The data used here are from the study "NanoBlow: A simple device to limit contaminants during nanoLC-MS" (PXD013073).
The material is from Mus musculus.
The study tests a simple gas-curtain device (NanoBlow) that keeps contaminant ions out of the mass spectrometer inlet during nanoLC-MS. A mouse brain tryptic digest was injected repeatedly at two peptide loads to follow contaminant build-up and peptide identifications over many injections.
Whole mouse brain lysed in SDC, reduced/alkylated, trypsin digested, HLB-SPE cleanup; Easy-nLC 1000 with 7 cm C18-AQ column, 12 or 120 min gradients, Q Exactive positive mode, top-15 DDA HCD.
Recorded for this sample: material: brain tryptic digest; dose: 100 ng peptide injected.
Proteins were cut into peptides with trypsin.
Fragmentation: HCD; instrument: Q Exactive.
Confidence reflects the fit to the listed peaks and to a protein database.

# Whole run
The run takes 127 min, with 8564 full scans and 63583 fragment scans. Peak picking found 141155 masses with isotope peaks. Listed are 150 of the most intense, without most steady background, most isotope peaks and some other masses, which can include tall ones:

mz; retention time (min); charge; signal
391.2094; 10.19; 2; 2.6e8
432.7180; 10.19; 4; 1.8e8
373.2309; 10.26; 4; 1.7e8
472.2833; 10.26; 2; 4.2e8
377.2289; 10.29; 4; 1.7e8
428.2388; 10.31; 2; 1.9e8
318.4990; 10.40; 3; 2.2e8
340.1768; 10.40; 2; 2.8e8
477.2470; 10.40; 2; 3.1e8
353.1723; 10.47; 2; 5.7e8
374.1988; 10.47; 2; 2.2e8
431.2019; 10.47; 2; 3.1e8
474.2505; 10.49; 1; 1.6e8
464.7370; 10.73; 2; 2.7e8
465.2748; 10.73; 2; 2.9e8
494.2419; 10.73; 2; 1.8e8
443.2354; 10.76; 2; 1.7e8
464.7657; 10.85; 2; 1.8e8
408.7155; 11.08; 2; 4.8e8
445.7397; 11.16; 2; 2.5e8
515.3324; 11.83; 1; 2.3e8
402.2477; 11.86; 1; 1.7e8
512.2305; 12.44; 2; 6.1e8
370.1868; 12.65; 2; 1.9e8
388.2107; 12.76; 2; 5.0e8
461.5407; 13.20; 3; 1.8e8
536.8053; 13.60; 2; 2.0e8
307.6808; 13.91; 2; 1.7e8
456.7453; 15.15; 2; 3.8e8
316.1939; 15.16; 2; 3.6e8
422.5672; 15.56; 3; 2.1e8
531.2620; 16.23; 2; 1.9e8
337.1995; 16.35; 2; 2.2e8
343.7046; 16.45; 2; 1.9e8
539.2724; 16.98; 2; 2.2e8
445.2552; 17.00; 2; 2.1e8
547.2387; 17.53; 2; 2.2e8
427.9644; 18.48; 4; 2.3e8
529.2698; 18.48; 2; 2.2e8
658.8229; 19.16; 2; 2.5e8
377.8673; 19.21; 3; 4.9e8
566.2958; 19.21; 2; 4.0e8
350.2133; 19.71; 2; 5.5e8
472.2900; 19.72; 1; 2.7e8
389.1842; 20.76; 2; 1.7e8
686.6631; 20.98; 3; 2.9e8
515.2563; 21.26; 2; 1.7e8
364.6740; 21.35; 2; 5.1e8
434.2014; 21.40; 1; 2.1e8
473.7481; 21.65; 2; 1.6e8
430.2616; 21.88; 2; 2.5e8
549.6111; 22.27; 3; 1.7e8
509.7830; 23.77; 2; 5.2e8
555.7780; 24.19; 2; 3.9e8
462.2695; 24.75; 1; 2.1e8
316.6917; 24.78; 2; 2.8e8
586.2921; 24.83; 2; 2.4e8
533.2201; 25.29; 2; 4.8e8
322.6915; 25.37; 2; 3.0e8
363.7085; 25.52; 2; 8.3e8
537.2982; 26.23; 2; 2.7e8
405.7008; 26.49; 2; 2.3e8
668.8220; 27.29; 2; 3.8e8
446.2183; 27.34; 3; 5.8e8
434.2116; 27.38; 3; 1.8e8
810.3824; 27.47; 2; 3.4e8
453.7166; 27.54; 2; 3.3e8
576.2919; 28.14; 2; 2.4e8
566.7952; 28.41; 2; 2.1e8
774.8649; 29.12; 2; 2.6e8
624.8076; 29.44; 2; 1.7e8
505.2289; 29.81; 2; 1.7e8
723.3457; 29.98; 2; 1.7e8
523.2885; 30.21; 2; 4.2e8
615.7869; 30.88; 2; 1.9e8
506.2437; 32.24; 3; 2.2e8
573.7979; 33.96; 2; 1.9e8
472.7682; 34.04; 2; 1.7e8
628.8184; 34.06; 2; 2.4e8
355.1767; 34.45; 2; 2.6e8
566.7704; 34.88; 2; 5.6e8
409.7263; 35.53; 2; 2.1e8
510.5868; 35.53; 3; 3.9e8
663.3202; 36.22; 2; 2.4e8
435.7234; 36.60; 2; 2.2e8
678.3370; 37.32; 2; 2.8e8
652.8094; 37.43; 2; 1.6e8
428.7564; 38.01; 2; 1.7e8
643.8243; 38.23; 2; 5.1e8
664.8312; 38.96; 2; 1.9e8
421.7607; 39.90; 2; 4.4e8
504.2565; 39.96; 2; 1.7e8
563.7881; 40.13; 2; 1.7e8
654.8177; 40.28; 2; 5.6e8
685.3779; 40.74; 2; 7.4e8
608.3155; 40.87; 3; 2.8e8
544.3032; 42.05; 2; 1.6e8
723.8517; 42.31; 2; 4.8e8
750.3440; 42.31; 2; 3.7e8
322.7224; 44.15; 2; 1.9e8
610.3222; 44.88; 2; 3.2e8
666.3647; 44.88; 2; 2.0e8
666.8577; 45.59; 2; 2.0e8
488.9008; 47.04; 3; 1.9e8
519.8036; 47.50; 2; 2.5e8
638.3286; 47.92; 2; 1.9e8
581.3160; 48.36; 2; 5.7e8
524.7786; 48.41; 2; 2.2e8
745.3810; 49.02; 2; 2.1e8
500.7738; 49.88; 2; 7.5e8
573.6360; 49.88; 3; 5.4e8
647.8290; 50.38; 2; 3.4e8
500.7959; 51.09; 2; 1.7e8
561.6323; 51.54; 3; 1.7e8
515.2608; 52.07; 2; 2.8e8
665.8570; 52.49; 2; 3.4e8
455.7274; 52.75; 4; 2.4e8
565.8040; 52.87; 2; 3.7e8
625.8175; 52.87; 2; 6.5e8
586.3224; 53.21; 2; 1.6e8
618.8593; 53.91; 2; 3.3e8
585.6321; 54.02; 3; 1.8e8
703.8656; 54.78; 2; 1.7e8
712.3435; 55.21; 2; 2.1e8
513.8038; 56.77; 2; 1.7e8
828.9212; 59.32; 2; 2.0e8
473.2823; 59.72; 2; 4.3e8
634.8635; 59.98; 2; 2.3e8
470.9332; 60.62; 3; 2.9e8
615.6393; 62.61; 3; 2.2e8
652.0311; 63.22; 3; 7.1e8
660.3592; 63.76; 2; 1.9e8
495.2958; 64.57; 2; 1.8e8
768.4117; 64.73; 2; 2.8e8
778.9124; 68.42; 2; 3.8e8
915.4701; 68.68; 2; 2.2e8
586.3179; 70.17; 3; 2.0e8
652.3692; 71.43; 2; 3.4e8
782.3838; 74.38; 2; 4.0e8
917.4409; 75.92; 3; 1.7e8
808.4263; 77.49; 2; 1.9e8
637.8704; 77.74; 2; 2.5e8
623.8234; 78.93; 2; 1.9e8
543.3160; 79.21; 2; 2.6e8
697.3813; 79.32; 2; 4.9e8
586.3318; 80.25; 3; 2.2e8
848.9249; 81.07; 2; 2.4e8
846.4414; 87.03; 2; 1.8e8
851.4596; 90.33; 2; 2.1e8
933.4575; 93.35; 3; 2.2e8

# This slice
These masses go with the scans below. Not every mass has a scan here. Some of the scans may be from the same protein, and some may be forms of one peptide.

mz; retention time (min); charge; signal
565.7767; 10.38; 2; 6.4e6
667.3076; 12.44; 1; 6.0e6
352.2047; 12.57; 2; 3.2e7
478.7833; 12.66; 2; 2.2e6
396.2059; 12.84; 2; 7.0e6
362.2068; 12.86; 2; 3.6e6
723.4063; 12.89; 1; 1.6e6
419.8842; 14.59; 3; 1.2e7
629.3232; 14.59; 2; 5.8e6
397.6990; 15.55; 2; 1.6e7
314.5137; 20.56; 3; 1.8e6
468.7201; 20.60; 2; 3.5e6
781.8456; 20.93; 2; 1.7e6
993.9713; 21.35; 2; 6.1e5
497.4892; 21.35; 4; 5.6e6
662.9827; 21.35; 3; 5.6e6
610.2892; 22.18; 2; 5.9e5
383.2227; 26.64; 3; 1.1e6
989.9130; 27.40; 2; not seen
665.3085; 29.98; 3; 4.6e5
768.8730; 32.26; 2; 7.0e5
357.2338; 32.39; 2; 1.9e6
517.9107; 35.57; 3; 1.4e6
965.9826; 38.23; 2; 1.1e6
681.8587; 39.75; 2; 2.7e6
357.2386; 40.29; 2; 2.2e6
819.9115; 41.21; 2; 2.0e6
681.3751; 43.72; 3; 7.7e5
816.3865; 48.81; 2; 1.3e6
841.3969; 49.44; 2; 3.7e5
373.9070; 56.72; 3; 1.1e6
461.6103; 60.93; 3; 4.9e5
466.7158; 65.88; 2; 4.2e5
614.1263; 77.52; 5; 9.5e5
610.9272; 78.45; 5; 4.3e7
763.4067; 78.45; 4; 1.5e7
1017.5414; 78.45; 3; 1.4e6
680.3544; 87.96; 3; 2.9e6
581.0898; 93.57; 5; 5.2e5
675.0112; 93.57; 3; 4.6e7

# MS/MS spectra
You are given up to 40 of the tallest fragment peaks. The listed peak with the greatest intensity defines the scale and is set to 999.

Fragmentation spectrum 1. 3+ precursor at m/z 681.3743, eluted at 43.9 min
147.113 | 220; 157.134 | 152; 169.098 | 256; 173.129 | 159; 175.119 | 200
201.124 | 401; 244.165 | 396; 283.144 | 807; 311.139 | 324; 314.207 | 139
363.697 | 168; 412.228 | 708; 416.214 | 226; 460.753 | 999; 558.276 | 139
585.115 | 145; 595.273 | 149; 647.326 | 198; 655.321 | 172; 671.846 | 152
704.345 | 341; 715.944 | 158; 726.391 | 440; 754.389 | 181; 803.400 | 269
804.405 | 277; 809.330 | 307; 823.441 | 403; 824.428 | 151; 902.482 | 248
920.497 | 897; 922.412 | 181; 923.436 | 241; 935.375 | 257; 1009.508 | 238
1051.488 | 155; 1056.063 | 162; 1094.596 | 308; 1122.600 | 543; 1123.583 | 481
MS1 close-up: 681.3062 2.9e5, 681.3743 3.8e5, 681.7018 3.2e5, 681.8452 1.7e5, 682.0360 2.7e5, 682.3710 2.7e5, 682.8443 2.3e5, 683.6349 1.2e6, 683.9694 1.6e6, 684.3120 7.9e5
Plausible peptides: {"ARPAGSDVSPALPPPAASQPR": "90%"}
Identified fragments: 460.753: y9²⁺, 920.497: y9, 412.228: y8²⁺, 1122.600: b12, 726.391: y7, 823.441: y8, 1094.596: a12, 169.098: int PA, 902.482: y9-H2O, 1009.508: b11, 175.119: y1, 754.389: b8, 655.321: b7, 363.697: y7²⁺

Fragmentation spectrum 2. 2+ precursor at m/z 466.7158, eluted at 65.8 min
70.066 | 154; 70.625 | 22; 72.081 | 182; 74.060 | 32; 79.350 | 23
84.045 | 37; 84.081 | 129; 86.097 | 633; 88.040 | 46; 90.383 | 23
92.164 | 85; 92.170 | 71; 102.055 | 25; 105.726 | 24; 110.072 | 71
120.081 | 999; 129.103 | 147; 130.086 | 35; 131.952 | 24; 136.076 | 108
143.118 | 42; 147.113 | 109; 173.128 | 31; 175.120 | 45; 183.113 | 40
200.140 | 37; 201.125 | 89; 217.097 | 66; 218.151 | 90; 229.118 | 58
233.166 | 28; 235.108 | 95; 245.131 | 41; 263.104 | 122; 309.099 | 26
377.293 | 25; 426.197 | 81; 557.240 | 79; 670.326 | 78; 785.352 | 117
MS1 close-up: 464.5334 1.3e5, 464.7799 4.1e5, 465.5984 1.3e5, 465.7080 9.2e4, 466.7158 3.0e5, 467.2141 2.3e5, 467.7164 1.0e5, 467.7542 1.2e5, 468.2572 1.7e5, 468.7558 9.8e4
Plausible peptides: no reliable match

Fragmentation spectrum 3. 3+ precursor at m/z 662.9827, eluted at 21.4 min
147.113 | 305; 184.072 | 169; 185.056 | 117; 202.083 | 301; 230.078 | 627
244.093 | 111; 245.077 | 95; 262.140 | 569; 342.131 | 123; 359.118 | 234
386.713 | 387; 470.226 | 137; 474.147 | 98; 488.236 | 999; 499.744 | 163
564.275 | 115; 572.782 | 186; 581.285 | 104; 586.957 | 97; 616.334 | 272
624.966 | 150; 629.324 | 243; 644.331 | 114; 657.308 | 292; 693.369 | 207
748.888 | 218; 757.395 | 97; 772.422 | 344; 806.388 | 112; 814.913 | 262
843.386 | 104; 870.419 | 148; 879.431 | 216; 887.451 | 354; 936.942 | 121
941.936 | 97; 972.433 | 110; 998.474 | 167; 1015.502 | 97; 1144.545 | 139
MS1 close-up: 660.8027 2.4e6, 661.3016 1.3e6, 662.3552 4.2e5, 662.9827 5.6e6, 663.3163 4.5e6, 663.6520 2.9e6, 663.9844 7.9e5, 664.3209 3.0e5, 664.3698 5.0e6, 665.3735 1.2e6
Plausible peptides: {"NDEDQKIEQDGVKPEDK": "99%"}
Identified fragments: 488.236: y4, 230.078: b2, 262.140: y2, 386.713: y7²⁺, 887.451: y8, 772.422: y7, 147.113: y1, 202.083: a2, 657.308: precursor-NH3³⁺, 616.334: y5, 814.913: y14²⁺, 629.324: y11²⁺, 359.118: b3, 748.888: y13-NH3²⁺, 879.431: y15²⁺, 693.369: y12²⁺, 572.782: y10²⁺, 998.474: y9-NH3, 499.744: y9-NH3²⁺, 624.966: y16³⁺, 870.419: y8-NH3, 1144.545: y10, 470.226: y4-H2O, 342.131: int PED, 936.942: y16²⁺, 564.275: y10-NH3²⁺, 806.388: y14-NH3²⁺, 244.093: int DQ, 972.433: b8, 843.386: b7, 474.147: b4, 1015.502: y9, 757.395: y13²⁺, 245.077: int DE

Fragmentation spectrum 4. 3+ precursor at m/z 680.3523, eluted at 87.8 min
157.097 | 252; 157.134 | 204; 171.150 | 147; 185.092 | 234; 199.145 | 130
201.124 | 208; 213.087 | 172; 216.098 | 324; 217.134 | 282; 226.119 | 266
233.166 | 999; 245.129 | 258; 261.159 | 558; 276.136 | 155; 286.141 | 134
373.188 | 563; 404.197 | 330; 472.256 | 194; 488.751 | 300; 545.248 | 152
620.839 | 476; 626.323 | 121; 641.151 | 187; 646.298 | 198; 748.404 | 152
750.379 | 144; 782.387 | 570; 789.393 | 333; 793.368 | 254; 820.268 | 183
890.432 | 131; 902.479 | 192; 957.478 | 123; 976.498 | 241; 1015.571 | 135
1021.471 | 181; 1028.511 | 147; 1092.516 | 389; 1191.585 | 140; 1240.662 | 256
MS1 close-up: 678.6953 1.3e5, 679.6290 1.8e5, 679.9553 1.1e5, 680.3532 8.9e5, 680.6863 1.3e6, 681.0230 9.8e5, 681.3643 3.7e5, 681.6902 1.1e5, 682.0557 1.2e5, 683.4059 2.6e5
Plausible peptides: {"FLSQPFQVAEVFTGHM[+15.9949]GK": "40%"}
Identified fragments: 233.166: a2, 782.387: y14²⁺, 373.188: int QPF, 261.159: b2, 1092.516: y10, 793.368: y7, 646.298: y6, 472.256: int PFQV, 1021.471: y9, 545.248: y5, 1028.511: y10-CH4SO, 1191.585: y11, 957.478: y9-CH4SO

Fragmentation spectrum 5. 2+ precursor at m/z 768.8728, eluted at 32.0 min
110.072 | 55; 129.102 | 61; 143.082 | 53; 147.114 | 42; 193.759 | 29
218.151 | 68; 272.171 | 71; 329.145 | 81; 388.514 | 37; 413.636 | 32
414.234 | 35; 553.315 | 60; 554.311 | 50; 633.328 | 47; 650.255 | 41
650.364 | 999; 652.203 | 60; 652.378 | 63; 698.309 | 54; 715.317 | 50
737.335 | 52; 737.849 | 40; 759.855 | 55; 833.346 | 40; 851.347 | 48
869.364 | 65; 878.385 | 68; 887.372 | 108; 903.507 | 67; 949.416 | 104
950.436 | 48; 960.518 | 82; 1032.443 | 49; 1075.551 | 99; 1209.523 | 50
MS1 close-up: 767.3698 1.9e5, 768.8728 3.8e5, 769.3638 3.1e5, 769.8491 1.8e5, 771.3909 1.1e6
Plausible peptides: {"GSSTEDGPGVPPPSPR": "90%"}
Identified fragments: 650.364: y6, 887.372: b10, 1075.551: y11, 960.518: y10, 272.171: y2, 903.507: y9, 869.364: b10-H2O, 553.315: y5, 759.855: precursor-H2O²⁺, 633.328: y6-NH3

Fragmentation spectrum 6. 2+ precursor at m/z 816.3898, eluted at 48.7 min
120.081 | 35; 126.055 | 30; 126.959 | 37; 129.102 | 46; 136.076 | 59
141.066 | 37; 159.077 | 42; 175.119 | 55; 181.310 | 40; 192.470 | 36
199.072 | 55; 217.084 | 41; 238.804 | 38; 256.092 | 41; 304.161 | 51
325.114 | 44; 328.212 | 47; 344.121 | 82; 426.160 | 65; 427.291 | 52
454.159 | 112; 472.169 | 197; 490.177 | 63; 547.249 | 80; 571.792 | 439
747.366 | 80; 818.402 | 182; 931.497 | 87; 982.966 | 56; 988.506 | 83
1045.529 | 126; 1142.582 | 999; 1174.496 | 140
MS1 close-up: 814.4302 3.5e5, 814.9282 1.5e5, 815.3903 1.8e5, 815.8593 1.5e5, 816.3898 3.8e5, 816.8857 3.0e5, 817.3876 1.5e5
Plausible peptides: {"ESDGTPGGLASLENER": "99%"}
Identified fragments: 1142.582: y11, 571.792: y11²⁺, 472.169: b5-H2O, 818.402: y7, 1045.529: y10, 931.497: y8, 988.506: y9, 547.249: y4, 747.366: y6, 490.177: b5, 175.119: y1, 199.072: b2-H2O, 304.161: y2, 159.077: int GT, 217.084: b2, 141.066: int GT-H2O

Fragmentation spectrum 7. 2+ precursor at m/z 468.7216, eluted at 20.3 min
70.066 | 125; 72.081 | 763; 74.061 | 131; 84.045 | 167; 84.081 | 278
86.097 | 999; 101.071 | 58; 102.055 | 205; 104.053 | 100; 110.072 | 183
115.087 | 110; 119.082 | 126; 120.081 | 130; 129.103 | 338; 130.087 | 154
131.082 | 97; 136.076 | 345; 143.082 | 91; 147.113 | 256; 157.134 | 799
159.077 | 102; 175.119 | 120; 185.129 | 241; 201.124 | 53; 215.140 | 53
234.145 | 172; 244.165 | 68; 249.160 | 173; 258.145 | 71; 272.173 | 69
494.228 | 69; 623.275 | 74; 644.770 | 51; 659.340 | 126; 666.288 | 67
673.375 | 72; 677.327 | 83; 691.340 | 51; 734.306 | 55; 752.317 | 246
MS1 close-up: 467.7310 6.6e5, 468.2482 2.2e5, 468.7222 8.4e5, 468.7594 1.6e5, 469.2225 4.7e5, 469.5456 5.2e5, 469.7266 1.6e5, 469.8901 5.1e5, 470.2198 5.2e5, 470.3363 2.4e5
Plausible peptides: {"ALEEMESK": "99%"}
Identified fragments: 86.097: L/I immonium, 157.134: a2, 129.103: y1-H2O, 84.081: K-NH3 immonium, 147.113: y1, 752.317: y6, 185.129: b2, 102.055: E immonium, 234.145: y2, 84.045: E-H2O immonium, 130.087: y1-NH3, 104.053: M immonium, 623.275: y5, 494.228: y4, 734.306: y6-H2O

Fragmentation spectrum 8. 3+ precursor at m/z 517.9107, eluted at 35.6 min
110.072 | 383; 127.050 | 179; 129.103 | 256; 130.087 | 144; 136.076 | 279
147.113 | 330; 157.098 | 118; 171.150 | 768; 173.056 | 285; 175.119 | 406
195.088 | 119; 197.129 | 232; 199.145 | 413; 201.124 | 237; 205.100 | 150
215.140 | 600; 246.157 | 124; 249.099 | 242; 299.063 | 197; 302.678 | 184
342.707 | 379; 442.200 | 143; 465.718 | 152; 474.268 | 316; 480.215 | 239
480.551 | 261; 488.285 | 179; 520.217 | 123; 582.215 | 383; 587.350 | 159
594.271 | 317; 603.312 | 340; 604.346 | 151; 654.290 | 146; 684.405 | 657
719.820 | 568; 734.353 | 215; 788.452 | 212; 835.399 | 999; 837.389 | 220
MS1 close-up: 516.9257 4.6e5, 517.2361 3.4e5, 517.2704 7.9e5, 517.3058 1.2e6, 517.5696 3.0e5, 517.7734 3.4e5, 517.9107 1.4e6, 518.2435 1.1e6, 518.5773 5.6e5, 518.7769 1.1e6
Plausible peptides: {"IGGHGAEYGAEALER + a sodium ion in place of a proton (+21.982 Da) (site open)": "40%"}
Identified fragments: 719.820: y14²⁺, 175.119: y1, 110.072: H immonium, 594.271: y11²⁺, 136.076: Y immonium, 480.551: y14³⁺ M+1, 480.215: y14³⁺, 488.285: y4, 654.290: y12-NH3²⁺, 442.200: y12³⁺

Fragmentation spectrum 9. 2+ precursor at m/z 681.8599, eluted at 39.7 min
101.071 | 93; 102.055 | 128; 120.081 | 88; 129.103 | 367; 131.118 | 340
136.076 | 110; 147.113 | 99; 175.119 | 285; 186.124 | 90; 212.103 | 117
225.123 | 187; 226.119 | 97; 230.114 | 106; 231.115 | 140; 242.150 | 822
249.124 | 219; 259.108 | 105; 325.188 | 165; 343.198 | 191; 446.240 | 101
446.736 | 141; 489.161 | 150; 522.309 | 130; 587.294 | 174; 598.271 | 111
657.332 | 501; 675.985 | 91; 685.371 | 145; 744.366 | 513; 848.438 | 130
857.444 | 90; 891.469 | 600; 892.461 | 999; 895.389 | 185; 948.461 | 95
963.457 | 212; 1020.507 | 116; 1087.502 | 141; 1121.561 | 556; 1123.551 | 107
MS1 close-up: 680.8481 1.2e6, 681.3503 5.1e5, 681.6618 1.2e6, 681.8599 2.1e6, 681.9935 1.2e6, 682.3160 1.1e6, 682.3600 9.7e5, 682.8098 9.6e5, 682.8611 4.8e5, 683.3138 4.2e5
Plausible peptides: {"IQTQ[+0.9840]PGYANTLR": "70%", "IQTQPGYAN[+0.9840]TLR": "10%"}
The site of the modification is ambiguous.
Identified fragments for the leading candidate: 242.150: b2, 891.469: y8, 1121.561: y10, 175.119: y1, 343.198: b3, 225.123: b2-NH3, 325.188: b3-H2O, 1020.507: y9, 136.076: Y immonium, 446.240: y8²⁺, 101.071: Q immonium

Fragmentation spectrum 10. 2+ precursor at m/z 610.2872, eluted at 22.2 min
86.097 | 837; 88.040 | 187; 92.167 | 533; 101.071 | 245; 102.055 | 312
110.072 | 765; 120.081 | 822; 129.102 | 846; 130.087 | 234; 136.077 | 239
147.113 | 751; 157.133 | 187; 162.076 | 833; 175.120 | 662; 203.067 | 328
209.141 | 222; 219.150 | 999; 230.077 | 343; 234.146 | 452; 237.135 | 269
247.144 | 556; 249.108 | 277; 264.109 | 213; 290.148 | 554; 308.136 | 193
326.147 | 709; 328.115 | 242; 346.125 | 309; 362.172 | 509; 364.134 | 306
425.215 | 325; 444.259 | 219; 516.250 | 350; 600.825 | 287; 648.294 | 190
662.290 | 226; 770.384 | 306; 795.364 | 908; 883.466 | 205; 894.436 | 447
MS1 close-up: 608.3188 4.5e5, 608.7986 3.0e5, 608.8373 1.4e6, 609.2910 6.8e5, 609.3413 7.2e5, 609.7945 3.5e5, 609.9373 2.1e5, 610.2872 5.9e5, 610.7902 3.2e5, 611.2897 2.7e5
Plausible peptides: {"STHVFTAADDR": "99%"}
Identified fragments: 795.364: y7, 120.081: F immonium, 110.072: H immonium, 326.147: b3, 175.120: y1, 290.148: y2, 894.436: y8, 516.250: y9²⁺, 425.215: b4, 308.136: b3-H2O, 648.294: y6, 88.040: D immonium

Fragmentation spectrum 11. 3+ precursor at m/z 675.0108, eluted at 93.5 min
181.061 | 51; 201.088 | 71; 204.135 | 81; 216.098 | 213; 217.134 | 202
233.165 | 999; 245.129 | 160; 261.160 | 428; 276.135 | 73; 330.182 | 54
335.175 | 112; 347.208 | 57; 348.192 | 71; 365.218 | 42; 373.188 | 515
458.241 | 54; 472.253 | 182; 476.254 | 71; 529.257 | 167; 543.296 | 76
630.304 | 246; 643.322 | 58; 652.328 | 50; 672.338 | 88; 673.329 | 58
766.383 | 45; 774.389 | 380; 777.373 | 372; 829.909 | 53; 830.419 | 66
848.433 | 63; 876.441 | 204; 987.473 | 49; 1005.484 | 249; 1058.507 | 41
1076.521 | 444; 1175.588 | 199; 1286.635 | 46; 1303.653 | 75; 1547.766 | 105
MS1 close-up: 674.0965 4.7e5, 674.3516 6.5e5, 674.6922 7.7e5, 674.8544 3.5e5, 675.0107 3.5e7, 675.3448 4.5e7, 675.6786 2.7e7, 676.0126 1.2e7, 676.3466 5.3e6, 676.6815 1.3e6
Plausible peptides: {"FLSQPFQVAEVFTGHMGK": "99%"}
Identified fragments: 233.165: a2, 373.188: int QPF, 1076.521: y10, 261.160: b2, 774.389: y14²⁺, 777.373: y7, 1005.484: y9, 630.304: y6, 216.098: int SQ, 876.441: y8, 217.134: int PF-CO, 1175.588: y11, 472.253: int PFQV, 529.257: y5, 245.129: int PF, 335.175: y3, 1547.766: y14, 672.338: int PFQVAE, 204.135: y2, 543.296: int PFQVA, 1303.653: y12, 276.135: int FQ, 201.088: int AE, 348.192: b3, 476.254: b4, 830.419: b7-H2O, 848.433: b7, 643.322: y12-H2O²⁺, 330.182: b3-H2O, 458.241: b4-H2O, 829.909: y15-NH3²⁺, 652.328: y12²⁺, 987.473: y9-H2O, 1058.507: y10-H2O

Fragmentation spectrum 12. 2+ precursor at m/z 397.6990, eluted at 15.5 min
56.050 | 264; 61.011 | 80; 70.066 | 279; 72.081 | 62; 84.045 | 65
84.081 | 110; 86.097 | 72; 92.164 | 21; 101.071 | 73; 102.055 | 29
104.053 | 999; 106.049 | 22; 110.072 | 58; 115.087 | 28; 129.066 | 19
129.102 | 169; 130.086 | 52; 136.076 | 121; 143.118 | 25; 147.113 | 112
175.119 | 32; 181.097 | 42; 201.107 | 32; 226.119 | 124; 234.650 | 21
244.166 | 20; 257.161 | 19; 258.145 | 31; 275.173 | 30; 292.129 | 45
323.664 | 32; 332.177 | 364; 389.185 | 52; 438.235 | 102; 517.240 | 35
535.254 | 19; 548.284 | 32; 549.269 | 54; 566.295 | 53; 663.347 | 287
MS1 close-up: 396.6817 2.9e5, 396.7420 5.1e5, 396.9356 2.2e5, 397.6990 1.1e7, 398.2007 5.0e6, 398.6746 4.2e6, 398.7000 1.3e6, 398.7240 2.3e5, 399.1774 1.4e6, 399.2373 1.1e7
Plausible peptides: {"KEMSGSR": "45%", "SSAMAAQK as its M+1 isotope": "20%"}
The evidence is split between these peptides.
Identified fragments for the leading candidate: 104.053: M immonium, 84.081: K-NH3 immonium, 84.045: E-H2O immonium, 389.185: b3, 175.119: y1, 258.145: b2, 102.055: E immonium

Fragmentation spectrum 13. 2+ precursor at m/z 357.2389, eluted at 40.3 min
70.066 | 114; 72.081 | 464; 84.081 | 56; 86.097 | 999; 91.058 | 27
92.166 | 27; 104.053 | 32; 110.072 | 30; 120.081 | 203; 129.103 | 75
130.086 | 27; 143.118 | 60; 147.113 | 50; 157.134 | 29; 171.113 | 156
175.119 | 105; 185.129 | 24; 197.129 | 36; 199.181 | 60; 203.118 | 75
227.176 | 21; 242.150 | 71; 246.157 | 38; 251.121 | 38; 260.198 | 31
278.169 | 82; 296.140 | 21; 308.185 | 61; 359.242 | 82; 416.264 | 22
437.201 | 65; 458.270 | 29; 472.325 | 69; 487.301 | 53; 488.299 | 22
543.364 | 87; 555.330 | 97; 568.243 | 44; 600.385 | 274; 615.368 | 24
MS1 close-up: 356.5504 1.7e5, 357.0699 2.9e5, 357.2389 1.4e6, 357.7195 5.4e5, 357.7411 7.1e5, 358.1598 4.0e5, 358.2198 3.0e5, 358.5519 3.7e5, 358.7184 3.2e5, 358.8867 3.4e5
Plausible peptides: {"LGALLAR": "90%", "LGALAIR": "5%"}
The evidence is split between these peptides.
Identified fragments for the leading candidate: 86.097: L/I immonium, 600.385: y6, 171.113: b2, 175.119: y1, 543.364: y5, 359.242: y3, 242.150: b3, 472.325: y4, 199.181: int LL-CO, 143.118: a2, 246.157: y2, 157.134: int AL-CO, 185.129: int AL, 227.176: int LL

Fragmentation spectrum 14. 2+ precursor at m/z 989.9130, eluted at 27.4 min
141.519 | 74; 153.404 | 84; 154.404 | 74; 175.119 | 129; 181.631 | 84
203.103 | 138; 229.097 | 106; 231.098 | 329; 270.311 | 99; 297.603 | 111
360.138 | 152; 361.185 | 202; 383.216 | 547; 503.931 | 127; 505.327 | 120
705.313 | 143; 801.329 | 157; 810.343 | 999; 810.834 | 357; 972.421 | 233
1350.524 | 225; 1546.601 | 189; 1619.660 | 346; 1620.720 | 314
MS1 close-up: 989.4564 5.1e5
Plausible peptides: {"TEEPATEEEEESAADGER": "90%"}
Identified fragments: 810.343: y15²⁺, 1619.660: y15, 231.098: b2, 1350.524: y12, 361.185: y3, 801.329: y15-H2O²⁺, 360.138: b3, 705.313: y7, 203.103: a2, 175.119: y1

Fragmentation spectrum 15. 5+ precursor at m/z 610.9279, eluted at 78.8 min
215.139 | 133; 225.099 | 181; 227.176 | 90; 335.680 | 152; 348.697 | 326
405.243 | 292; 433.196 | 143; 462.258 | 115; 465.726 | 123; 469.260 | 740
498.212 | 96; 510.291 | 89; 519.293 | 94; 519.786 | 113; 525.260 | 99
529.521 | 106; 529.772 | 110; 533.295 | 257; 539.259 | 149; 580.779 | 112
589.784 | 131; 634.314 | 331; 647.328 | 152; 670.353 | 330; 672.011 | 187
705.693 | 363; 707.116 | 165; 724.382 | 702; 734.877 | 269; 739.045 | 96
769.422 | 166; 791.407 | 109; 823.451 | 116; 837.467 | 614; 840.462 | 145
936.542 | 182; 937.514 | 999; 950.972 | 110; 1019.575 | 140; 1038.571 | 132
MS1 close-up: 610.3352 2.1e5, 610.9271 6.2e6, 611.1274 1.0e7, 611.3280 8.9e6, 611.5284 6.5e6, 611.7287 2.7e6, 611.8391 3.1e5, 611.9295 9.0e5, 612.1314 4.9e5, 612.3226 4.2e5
Plausible peptides: {"LLSHC[+57.0215]LLVTLASHHPADFTPAVHASLDK": "99%"}
Identified fragments: 937.514: y9, 469.260: y9²⁺, 724.382: b6, 837.467: b7, 705.693: y20³⁺, 634.314: y18³⁺, 670.353: y6, 734.877: y14²⁺, 533.295: y5, 672.011: y19³⁺, 936.542: b8, 225.099: int SH, 769.422: y7, 335.680: y6²⁺, 840.462: y8, 433.196: int ASHH, 1019.575: b9-H2O, 215.139: int TL, 462.258: y4, 519.786: y10²⁺, 950.972: y18²⁺, 498.212: int LSHC[+57.0215], 519.293: b9²⁺, 227.176: b2, 510.291: b9-H2O²⁺

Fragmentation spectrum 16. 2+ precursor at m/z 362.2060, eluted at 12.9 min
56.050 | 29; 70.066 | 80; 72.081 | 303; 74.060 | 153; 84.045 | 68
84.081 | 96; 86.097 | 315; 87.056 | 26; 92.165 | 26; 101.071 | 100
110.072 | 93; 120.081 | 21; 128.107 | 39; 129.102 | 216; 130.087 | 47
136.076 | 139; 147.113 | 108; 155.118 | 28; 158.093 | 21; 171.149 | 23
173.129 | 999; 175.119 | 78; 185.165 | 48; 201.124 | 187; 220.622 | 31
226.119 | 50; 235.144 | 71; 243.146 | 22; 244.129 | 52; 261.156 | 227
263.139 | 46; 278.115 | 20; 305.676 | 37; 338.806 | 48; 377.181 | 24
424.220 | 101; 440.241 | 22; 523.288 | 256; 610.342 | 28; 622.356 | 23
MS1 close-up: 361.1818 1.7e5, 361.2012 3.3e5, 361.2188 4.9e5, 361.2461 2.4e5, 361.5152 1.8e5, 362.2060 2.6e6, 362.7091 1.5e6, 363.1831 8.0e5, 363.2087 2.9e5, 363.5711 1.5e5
Plausible peptides: {"TVVYGGK": "99%"}
Identified fragments: 173.129: a2, 72.081: V immonium, 523.288: y5, 261.156: y3, 129.102: y1-H2O, 201.124: b2, 74.060: a1, 136.076: Y immonium, 147.113: y1, 424.220: y4, 84.081: K-NH3 immonium, 235.144: int VY-CO, 244.129: y3-NH3, 130.087: y1-NH3, 263.139: int VY, 377.181: int VYGG, 622.356: y6, 243.146: y3-H2O, 278.115: int YGG

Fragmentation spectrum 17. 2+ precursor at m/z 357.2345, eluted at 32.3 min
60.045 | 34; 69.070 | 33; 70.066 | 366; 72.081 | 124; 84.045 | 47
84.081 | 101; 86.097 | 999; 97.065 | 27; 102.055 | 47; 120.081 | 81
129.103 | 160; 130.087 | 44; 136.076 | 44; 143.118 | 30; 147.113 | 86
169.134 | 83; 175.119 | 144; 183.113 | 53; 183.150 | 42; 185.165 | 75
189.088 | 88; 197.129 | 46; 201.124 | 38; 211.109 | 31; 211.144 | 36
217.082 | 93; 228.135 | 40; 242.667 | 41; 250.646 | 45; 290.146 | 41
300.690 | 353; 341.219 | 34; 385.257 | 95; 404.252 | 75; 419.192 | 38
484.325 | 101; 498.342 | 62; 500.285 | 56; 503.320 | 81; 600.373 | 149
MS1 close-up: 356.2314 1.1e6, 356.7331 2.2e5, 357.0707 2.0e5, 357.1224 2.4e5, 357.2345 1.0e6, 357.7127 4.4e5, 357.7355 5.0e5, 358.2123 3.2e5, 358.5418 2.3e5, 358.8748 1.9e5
Plausible peptides: {"IPVGSLK": "95%"}
Identified fragments: 86.097: L/I immonium, 70.066: P immonium, 300.690: y6²⁺, 129.103: y1-H2O, 600.373: y6, 72.081: V immonium, 84.081: K-NH3 immonium, 147.113: y1, 169.134: int PV-CO, 503.320: y5, 404.252: y4, 183.113: int SL-H2O, 197.129: int PV, 130.087: y1-NH3, 183.150: a2, 201.124: int SL, 211.144: b2, 60.045: S immonium

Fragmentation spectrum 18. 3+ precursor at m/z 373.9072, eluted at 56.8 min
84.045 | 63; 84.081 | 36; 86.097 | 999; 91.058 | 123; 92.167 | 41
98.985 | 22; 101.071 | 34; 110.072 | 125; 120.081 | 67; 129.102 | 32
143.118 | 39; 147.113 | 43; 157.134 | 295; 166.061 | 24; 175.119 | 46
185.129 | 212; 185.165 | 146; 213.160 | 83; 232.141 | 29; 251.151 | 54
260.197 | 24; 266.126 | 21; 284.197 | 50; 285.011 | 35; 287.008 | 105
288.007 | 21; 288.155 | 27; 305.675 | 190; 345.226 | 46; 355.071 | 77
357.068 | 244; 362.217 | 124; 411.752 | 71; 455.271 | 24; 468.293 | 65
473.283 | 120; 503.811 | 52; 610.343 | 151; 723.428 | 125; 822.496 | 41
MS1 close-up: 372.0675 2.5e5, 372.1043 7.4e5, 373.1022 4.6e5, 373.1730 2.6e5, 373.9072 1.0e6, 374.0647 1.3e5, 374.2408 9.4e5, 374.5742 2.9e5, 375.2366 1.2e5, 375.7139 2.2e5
Plausible peptides: {"LALVLHQLGR": "99%"}
Identified fragments: 86.097: L/I immonium, 157.134: a2, 185.129: b2, 305.675: y5²⁺, 610.343: y5, 185.165: int LV-CO, 723.428: y6, 110.072: H immonium, 362.217: y6²⁺, 473.283: y4, 213.160: int LV, 411.752: y7²⁺, 468.293: y8²⁺, 84.045: Q-NH3 immonium, 251.151: int LH, 503.811: y9²⁺, 284.197: int ALV, 345.226: y3, 175.119: y1, 822.496: y7, 101.071: Q immonium, 232.141: y2, 455.271: y4-H2O, 266.126: int HQ

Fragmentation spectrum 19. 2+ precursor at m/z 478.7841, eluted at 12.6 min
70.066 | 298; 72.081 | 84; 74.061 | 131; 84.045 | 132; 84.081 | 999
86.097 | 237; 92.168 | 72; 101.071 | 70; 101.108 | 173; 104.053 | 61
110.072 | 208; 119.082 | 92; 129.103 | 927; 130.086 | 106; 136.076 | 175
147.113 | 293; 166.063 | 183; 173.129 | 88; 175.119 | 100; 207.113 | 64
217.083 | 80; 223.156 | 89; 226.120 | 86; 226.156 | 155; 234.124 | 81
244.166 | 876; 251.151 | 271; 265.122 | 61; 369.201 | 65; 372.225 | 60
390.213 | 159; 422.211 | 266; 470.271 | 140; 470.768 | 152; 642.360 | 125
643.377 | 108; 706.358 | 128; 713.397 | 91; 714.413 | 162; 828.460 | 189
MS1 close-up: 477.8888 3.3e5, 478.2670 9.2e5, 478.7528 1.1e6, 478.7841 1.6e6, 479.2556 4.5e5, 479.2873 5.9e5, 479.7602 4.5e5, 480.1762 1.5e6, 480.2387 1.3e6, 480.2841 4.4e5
Plausible peptides: {"KNASLAGAPK": "99%"}
Identified fragments: 84.081: K-NH3 immonium, 129.103: y1-H2O, 244.166: y2, 70.066: P immonium, 147.113: y1, 86.097: L/I immonium, 828.460: y9, 101.108: a1, 714.413: y8, 226.156: y2-H2O, 470.271: precursor-NH3²⁺, 642.360: b7, 643.377: y7, 130.086: y1-NH3, 713.397: b8, 226.120: b2-NH3, 372.225: y4

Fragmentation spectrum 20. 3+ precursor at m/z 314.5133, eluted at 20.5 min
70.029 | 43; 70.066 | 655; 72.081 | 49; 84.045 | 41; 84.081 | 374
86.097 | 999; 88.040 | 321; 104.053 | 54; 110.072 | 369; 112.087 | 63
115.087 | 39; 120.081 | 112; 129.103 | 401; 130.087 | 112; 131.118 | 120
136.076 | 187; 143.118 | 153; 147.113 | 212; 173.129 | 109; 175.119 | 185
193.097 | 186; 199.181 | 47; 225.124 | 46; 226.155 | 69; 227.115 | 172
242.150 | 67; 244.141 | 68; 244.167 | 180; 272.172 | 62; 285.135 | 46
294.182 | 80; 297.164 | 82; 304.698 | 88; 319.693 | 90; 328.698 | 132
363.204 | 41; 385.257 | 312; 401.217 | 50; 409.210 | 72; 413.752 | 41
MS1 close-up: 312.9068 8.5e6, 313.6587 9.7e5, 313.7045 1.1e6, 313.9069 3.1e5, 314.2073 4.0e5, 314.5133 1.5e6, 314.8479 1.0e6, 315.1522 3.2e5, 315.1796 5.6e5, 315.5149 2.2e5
Plausible peptides: {"DGIHFKPK": "99%"}
Identified fragments: 86.097: L/I immonium, 70.066: P immonium, 129.103: y1-H2O, 84.081: K-NH3 immonium, 110.072: H immonium, 88.040: a1, 147.113: y1, 244.167: y2, 328.698: y5²⁺, 120.081: F immonium, 130.087: y1-NH3, 226.155: y2-H2O, 285.135: int HF, 413.752: y7²⁺

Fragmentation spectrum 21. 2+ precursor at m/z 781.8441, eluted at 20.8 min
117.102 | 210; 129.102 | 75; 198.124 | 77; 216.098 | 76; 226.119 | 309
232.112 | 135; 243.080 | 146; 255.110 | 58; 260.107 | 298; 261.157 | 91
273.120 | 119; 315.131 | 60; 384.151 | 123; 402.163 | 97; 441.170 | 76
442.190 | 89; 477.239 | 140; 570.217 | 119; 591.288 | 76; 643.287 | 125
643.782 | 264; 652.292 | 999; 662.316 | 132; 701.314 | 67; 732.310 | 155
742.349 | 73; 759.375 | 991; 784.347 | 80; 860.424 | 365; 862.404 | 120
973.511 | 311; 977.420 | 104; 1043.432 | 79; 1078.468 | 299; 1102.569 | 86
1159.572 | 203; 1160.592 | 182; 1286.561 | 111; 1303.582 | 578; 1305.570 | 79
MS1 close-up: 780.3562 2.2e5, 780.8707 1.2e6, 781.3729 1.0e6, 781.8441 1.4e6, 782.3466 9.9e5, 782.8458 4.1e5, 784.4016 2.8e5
Plausible peptides: {"VC[+57.0215]PQTDAENATDNK": "99%"}
Identified fragments: 652.292: y12²⁺, 1303.582: y12, 226.119: int PQ, 1078.468: y10, 260.107: b2, 643.782: y12-NH3²⁺, 732.310: y13²⁺, 232.112: a2, 662.316: y6, 643.287: y12-H2O²⁺, 1286.561: y12-NH3, 977.420: y9, 261.157: y2, 198.124: int PQ-CO, 129.102: y1-H2O, 315.131: int AEN
Likely co-fragmented peptide: EGSQGELTPANSQSR [z=2] - 402.163: b4, 591.288: y5, 701.314: b7, 759.375: y7, 860.424: y8, 973.511: y9, 1159.572: y11

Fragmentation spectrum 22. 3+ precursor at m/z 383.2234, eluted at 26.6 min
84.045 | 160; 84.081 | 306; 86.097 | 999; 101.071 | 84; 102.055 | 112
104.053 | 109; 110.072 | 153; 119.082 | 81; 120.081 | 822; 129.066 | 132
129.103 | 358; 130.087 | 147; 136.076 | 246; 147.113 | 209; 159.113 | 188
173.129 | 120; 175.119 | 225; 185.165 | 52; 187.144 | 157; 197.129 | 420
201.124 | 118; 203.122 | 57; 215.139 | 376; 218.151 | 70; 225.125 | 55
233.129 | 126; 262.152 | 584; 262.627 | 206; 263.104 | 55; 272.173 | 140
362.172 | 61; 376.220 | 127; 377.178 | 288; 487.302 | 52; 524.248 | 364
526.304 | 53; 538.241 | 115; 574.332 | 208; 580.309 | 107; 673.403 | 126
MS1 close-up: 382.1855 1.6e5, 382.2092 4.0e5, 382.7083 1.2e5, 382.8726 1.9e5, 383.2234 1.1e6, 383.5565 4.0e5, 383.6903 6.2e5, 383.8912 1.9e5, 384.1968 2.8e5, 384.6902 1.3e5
Plausible peptides: {"FDVIVNGKAGK": "99%"}
Identified fragments: 86.097: L/I immonium, 120.081: F immonium, 129.103: y1-H2O, 84.081: K-NH3 immonium, 147.113: y1, 574.332: precursor²⁺, 130.087: y1-NH3, 673.403: y7, 362.172: b3, 263.104: b2

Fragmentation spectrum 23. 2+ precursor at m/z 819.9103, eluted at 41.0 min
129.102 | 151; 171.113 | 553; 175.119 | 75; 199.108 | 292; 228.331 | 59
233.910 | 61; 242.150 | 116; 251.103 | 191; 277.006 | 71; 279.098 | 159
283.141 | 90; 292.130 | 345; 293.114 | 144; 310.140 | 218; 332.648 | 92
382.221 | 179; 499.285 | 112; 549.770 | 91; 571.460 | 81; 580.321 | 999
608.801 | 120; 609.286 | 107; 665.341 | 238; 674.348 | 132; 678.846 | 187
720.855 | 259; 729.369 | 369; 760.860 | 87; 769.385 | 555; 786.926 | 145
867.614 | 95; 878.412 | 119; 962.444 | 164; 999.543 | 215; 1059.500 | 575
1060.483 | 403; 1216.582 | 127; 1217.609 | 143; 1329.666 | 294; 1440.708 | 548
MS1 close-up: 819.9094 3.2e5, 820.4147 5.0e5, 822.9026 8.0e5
Plausible peptides: {"TPPQRPPPQGC[+57.0215]LQY": "98%"}
Identified fragments: 580.321: b5, 1059.500: y9, 769.385: y13²⁺, 171.113: a2, 1440.708: y12, 729.369: b13²⁺, 292.130: y2-H2O, 1329.666: b12, 199.108: b2, 720.855: y12²⁺, 665.341: b12²⁺, 310.140: y2, 999.543: b9, 382.221: int PQR, 962.444: y8, 293.114: y2-NH3, 1216.582: b11, 608.801: b11²⁺, 242.150: int LQ, 283.141: int PQG, 760.860: y13-NH3²⁺

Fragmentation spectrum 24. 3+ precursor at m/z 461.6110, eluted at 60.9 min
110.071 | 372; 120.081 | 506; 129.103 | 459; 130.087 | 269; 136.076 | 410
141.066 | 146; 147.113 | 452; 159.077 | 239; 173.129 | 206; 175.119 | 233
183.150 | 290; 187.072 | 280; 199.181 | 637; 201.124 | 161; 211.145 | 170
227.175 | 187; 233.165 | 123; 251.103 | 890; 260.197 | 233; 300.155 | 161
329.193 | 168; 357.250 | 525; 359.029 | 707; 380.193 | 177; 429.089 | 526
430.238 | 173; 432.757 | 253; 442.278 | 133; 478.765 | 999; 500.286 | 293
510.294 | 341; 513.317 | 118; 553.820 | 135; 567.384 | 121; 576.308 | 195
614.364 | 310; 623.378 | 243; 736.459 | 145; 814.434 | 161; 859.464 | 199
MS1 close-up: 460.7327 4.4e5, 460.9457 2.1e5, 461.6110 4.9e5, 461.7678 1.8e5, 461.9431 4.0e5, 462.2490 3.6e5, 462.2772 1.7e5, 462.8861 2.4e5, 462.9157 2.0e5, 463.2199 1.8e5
Plausible peptides: {"LLSLPPDKPFGAK": "85%"}
Identified fragments: 478.765: y9²⁺, 199.181: a2, 120.081: F immonium, 129.103: y1-H2O, 147.113: y1, 130.087: y1-NH3, 432.757: b8²⁺, 859.464: y8, 227.175: b2, 430.238: y8²⁺, 201.124: y2-NH3

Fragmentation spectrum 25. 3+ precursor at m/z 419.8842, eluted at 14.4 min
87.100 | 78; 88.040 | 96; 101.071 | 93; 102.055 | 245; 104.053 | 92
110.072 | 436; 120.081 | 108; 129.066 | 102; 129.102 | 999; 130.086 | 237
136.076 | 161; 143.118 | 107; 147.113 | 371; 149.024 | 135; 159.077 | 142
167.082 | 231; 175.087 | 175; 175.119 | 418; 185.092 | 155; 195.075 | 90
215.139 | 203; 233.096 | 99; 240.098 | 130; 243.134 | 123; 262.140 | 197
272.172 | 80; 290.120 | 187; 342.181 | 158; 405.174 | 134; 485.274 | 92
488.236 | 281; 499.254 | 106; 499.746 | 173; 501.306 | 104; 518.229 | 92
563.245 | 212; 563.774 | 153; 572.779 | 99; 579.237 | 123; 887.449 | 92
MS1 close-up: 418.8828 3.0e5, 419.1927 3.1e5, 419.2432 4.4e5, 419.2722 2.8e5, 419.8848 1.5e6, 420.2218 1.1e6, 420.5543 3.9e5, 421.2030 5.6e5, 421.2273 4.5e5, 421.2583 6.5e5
Against scan 3, the neutral mass is about 729.30 Da lighter. Recurring here: scan 3's y1, y2, y4, y8 and y10²⁺. Shifted by that mass: that scan's b8 to 243.134 (b2 here).
Plausible peptides: {"IEQDGVKPEDK": "99%"}
Identified fragments: 129.102: y1-H2O, 147.113: y1, 488.236: y4, 102.055: E immonium, 130.086: y1-NH3, 215.139: a2, 262.140: y2, 499.746: y9-NH3²⁺, 563.774: y10-H2O²⁺, 243.134: b2, 499.254: y9-H2O²⁺, 572.779: y10²⁺, 88.040: D immonium, 101.071: Q immonium, 887.449: y8

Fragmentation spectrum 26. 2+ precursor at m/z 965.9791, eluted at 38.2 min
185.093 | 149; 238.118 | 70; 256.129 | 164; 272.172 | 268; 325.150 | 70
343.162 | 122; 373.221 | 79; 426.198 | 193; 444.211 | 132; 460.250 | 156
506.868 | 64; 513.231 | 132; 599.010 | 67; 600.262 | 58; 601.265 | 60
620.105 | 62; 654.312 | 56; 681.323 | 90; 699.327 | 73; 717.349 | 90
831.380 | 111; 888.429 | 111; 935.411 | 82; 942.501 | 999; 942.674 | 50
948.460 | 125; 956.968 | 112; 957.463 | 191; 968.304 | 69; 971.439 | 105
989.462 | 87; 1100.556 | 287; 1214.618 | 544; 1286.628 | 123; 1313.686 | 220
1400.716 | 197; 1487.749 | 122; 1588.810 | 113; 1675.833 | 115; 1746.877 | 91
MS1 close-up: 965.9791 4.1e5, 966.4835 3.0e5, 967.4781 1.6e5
Plausible peptides: {"SPASTSSVNGTPGSQLSTPR": "99%"}
Identified fragments: 942.501: y9, 1214.618: y12, 272.172: y2, 1313.686: y13, 1400.716: y14, 426.198: b5-H2O, 957.463: precursor-NH3²⁺, 256.129: b3, 460.250: y4, 185.093: b2, 444.211: b5, 513.231: b6-H2O, 1487.749: y15, 343.162: b4, 1675.833: y17, 1588.810: y16, 956.968: precursor-H2O²⁺, 831.380: b9, 971.439: b11-H2O, 1746.877: y18, 717.349: b8, 989.462: b11, 373.221: y3, 699.327: b8-H2O, 238.118: b3-H2O, 325.150: b4-H2O, 600.262: b7-H2O

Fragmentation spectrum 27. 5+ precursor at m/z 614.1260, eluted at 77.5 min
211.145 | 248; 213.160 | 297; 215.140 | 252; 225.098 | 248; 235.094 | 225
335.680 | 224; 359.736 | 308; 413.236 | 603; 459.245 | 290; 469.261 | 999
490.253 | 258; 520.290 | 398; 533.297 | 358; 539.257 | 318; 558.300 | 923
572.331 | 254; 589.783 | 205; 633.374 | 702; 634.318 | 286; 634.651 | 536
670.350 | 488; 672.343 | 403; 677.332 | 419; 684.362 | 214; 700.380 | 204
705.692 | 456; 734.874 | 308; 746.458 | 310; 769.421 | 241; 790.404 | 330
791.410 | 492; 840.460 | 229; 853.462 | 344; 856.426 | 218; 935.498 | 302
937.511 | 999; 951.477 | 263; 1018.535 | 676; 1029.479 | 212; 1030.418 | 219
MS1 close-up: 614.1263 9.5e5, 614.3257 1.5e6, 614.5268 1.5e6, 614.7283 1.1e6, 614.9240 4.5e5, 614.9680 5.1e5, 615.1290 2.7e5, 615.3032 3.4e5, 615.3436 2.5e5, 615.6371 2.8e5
Plausible peptides: {"LLSH[+15.9949]C[+57.0215]LLVTLASHHPADFTPAVHASLDK": "35%"}
Identified fragments: 469.261: y9²⁺, 937.511: y9, 634.651: y18³⁺ M+1, 670.350: y6, 705.692: y20³⁺, 533.297: y5, 853.462: b7, 734.874: y14²⁺, 634.318: y18³⁺, 490.253: y14³⁺, 769.421: y7, 840.460: y8, 335.680: y6²⁺

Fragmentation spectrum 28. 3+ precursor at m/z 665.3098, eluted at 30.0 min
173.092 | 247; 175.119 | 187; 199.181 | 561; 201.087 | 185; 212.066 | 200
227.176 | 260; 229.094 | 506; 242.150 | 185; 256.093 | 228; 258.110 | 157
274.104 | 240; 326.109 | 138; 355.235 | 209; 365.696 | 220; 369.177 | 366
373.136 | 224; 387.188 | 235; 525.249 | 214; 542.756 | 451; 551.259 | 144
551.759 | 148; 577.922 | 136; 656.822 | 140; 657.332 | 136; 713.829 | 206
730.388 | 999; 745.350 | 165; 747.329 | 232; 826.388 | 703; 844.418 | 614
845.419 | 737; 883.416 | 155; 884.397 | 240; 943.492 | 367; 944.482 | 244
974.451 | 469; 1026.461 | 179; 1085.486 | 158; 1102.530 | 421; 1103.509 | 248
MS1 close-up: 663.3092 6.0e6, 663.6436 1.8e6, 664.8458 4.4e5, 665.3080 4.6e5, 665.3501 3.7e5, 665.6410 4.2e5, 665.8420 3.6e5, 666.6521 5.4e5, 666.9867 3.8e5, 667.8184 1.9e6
Plausible peptides: {"NNNPQSELAAAHGDSESPR": "90%"}
Identified fragments: 826.388: y16²⁺, 229.094: b2, 747.329: y7, 713.829: y14²⁺, 212.066: b2-NH3, 175.119: y1, 1026.461: y10, 883.416: y17²⁺, 551.259: y16³⁺, 326.109: b3-NH3
Likely co-fragmented peptide: ILQEDPTNTAAR [z=2] - 227.176: b2, 355.235: b3, 730.388: y7, 845.419: y8, 974.451: y9

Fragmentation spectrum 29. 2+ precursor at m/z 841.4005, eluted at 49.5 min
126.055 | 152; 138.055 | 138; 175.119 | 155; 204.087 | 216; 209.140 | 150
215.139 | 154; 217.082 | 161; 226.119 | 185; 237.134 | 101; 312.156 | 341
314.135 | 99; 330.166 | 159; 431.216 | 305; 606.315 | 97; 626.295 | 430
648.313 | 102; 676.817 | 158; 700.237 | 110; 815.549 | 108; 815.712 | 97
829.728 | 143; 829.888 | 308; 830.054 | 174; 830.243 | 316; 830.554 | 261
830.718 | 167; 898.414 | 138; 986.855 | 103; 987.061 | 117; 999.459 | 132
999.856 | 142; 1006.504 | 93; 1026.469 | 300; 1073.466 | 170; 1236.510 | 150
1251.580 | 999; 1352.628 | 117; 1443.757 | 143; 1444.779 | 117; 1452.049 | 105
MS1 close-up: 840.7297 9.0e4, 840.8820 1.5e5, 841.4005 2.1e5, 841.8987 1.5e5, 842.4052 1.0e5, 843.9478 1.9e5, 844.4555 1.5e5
Plausible peptides: {"DTITPQQSYVNMER": "99%"}
Identified fragments: 1251.580: y10, 626.295: y10²⁺, 312.156: b3-H2O, 431.216: b4, 1026.469: y8, 226.119: int PQ, 217.082: b2, 330.166: b3, 676.817: y11²⁺, 175.119: y1, 215.139: int TI, 898.414: y7, 1352.628: y11, 648.313: y5

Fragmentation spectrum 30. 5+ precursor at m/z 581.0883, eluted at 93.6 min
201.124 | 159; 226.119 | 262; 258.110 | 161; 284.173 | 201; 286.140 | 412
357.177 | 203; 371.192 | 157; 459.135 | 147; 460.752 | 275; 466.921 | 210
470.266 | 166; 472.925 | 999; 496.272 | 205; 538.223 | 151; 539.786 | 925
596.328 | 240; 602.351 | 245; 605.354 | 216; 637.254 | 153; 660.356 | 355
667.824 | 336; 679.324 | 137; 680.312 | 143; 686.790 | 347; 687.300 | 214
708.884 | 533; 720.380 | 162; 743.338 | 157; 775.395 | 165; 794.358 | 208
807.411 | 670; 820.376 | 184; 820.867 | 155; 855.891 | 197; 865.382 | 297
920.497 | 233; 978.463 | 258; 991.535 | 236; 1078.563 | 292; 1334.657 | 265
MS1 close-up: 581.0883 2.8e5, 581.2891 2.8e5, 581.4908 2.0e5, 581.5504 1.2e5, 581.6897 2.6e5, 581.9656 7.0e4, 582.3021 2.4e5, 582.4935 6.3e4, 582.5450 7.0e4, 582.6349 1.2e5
Plausible peptides: {"VADALANAAGHLDDLPGALSALSDLHAHK and a calcium ion in place of two protons (+37.947 Da), position not fixed by the fragments": "90%"}
Identified fragments: 472.925: y14³⁺, 539.786: y10²⁺, 807.411: y7, 708.884: y14²⁺, 286.140: b3, 660.356: y13²⁺, 686.790: b14²⁺, 1078.563: y10, 460.752: y8²⁺, 226.119: int PGA, 596.328: y11²⁺, 991.535: y9, 920.497: y8, 605.354: y5, 496.272: y9²⁺, 357.177: b4, 284.173: y2, 855.891: b18²⁺, 820.376: b17²⁺, 470.266: b5, 720.380: y6, 258.110: int ADA, 201.124: int LS, 371.192: int ADAL, 743.338: b15²⁺

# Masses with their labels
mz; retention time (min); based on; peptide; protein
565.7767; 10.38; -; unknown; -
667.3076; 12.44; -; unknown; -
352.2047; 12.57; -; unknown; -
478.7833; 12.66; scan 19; KNASLAGAPK; Pdk2
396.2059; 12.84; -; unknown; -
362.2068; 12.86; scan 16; TVVYGGK; Aldh7a1
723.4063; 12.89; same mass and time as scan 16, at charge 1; TVVYGGK; Aldh7a1
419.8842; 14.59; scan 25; IEQDGVKPEDK; Gap43
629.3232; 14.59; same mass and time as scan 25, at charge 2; IEQDGVKPEDK; Gap43
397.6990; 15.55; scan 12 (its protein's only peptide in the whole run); KEMSGSR (only a guess); Pdzd2, if the peptide is right (rests on one peptide)
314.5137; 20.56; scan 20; DGIHFKPK; L1cam
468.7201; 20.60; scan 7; ALEEMESK; Rnf14
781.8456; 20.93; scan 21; VC[+57.0215]PQTDAENATDNK; Kif21a
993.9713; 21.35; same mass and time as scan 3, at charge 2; NDEDQKIEQDGVKPEDK; Gap43
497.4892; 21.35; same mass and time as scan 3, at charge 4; NDEDQKIEQDGVKPEDK; Gap43
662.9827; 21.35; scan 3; NDEDQKIEQDGVKPEDK; Gap43
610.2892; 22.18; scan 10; STHVFTAADDR; Kif21a
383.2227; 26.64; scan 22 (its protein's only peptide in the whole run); FDVIVNGKAGK; P2rx5 (rests on one peptide)
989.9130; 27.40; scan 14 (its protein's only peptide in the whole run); TEEPATEEEEESAADGER; Strip2 (rests on one peptide)
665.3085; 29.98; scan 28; NNNPQSELAAAHGDSESPR; Sorbs1
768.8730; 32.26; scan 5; GSSTEDGPGVPPPSPR; Shank1
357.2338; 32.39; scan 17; IPVGSLK; Scg2
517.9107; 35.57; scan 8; IGGHGAEYGAEALER, carrying a sodium ion in place of a proton (+21.982 Da) at an undetermined site (only a guess); Hba (or a close relative), if the peptide is right
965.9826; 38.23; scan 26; SPASTSSVNGTPGSQLSTPR; Dclk1
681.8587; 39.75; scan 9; IQTQ[+0.9840]PGYANTLR (uncertain); Slc25a3, if the peptide is right
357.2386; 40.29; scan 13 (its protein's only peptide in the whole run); LGALLAR; Vsig10 (or a close relative) (rests on one peptide)
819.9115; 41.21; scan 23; TPPQRPPPQGC[+57.0215]LQY; a variant or close relative of Syn2
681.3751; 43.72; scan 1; ARPAGSDVSPALPPPAASQPR; Stk32c
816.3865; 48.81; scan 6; ESDGTPGGLASLENER; Sorbs1
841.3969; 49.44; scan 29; DTITPQQSYVNMER; Pals2
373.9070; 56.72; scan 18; LALVLHQLGR; Ttc7b
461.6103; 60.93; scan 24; LLSLPPDKPFGAK; Shank1
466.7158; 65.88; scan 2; unknown; -
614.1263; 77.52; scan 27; LLSH[+15.9949]C[+57.0215]LLVTLASHHPADFTPAVHASLDK (only a guess); Hba (or a close relative), if the peptide is right
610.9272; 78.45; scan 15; LLSHC[+57.0215]LLVTLASHHPADFTPAVHASLDK; Hba (or a close relative)
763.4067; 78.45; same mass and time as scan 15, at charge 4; LLSHC[+57.0215]LLVTLASHHPADFTPAVHASLDK; Hba (or a close relative)
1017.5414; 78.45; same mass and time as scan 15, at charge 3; LLSHC[+57.0215]LLVTLASHHPADFTPAVHASLDK; Hba (or a close relative)
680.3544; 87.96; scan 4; FLSQPFQVAEVFTGHM[+15.9949]GK (only a guess); Atp5f1b, if the peptide is right
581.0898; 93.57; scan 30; VADALANAAGHLDDLPGALSALSDLHAHK with a calcium ion in place of two protons (+37.947 Da); the site is not settled; a variant or close relative of Hba
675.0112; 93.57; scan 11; FLSQPFQVAEVFTGHMGK; Atp5f1b

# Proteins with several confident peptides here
- Scans 3 and 25: 2 peptides of Neuromodulin (Gap43, P06837). These scans cover residues 14-30 of its 227 residues.
- Scans 5 and 24: 2 peptides of SH3 and multiple ankyrin repeat domains protein 1 (Shank1, D3YZU1). These scans cover residues 1515-1530 and 2087-2099 of its 2167 residues.
- Scans 6 and 28: 2 peptides of Sorbin and SH3 domain-containing protein 1 (Sorbs1, Q62417). These scans cover residues 431-446 and 953-971 of its 1290 residues.
- Scans 10 and 21: 2 peptides of Kinesin-like protein KIF21A (Kif21a, Q9QXL2). These scans cover residues 239-252 and 1634-1644 of its 1672 residues.
- Scans 15 and 30: 2 peptides of Hemoglobin subunit alpha (Hba, P01942) or of its close relatives. Scans 8 and 27 may belong here too.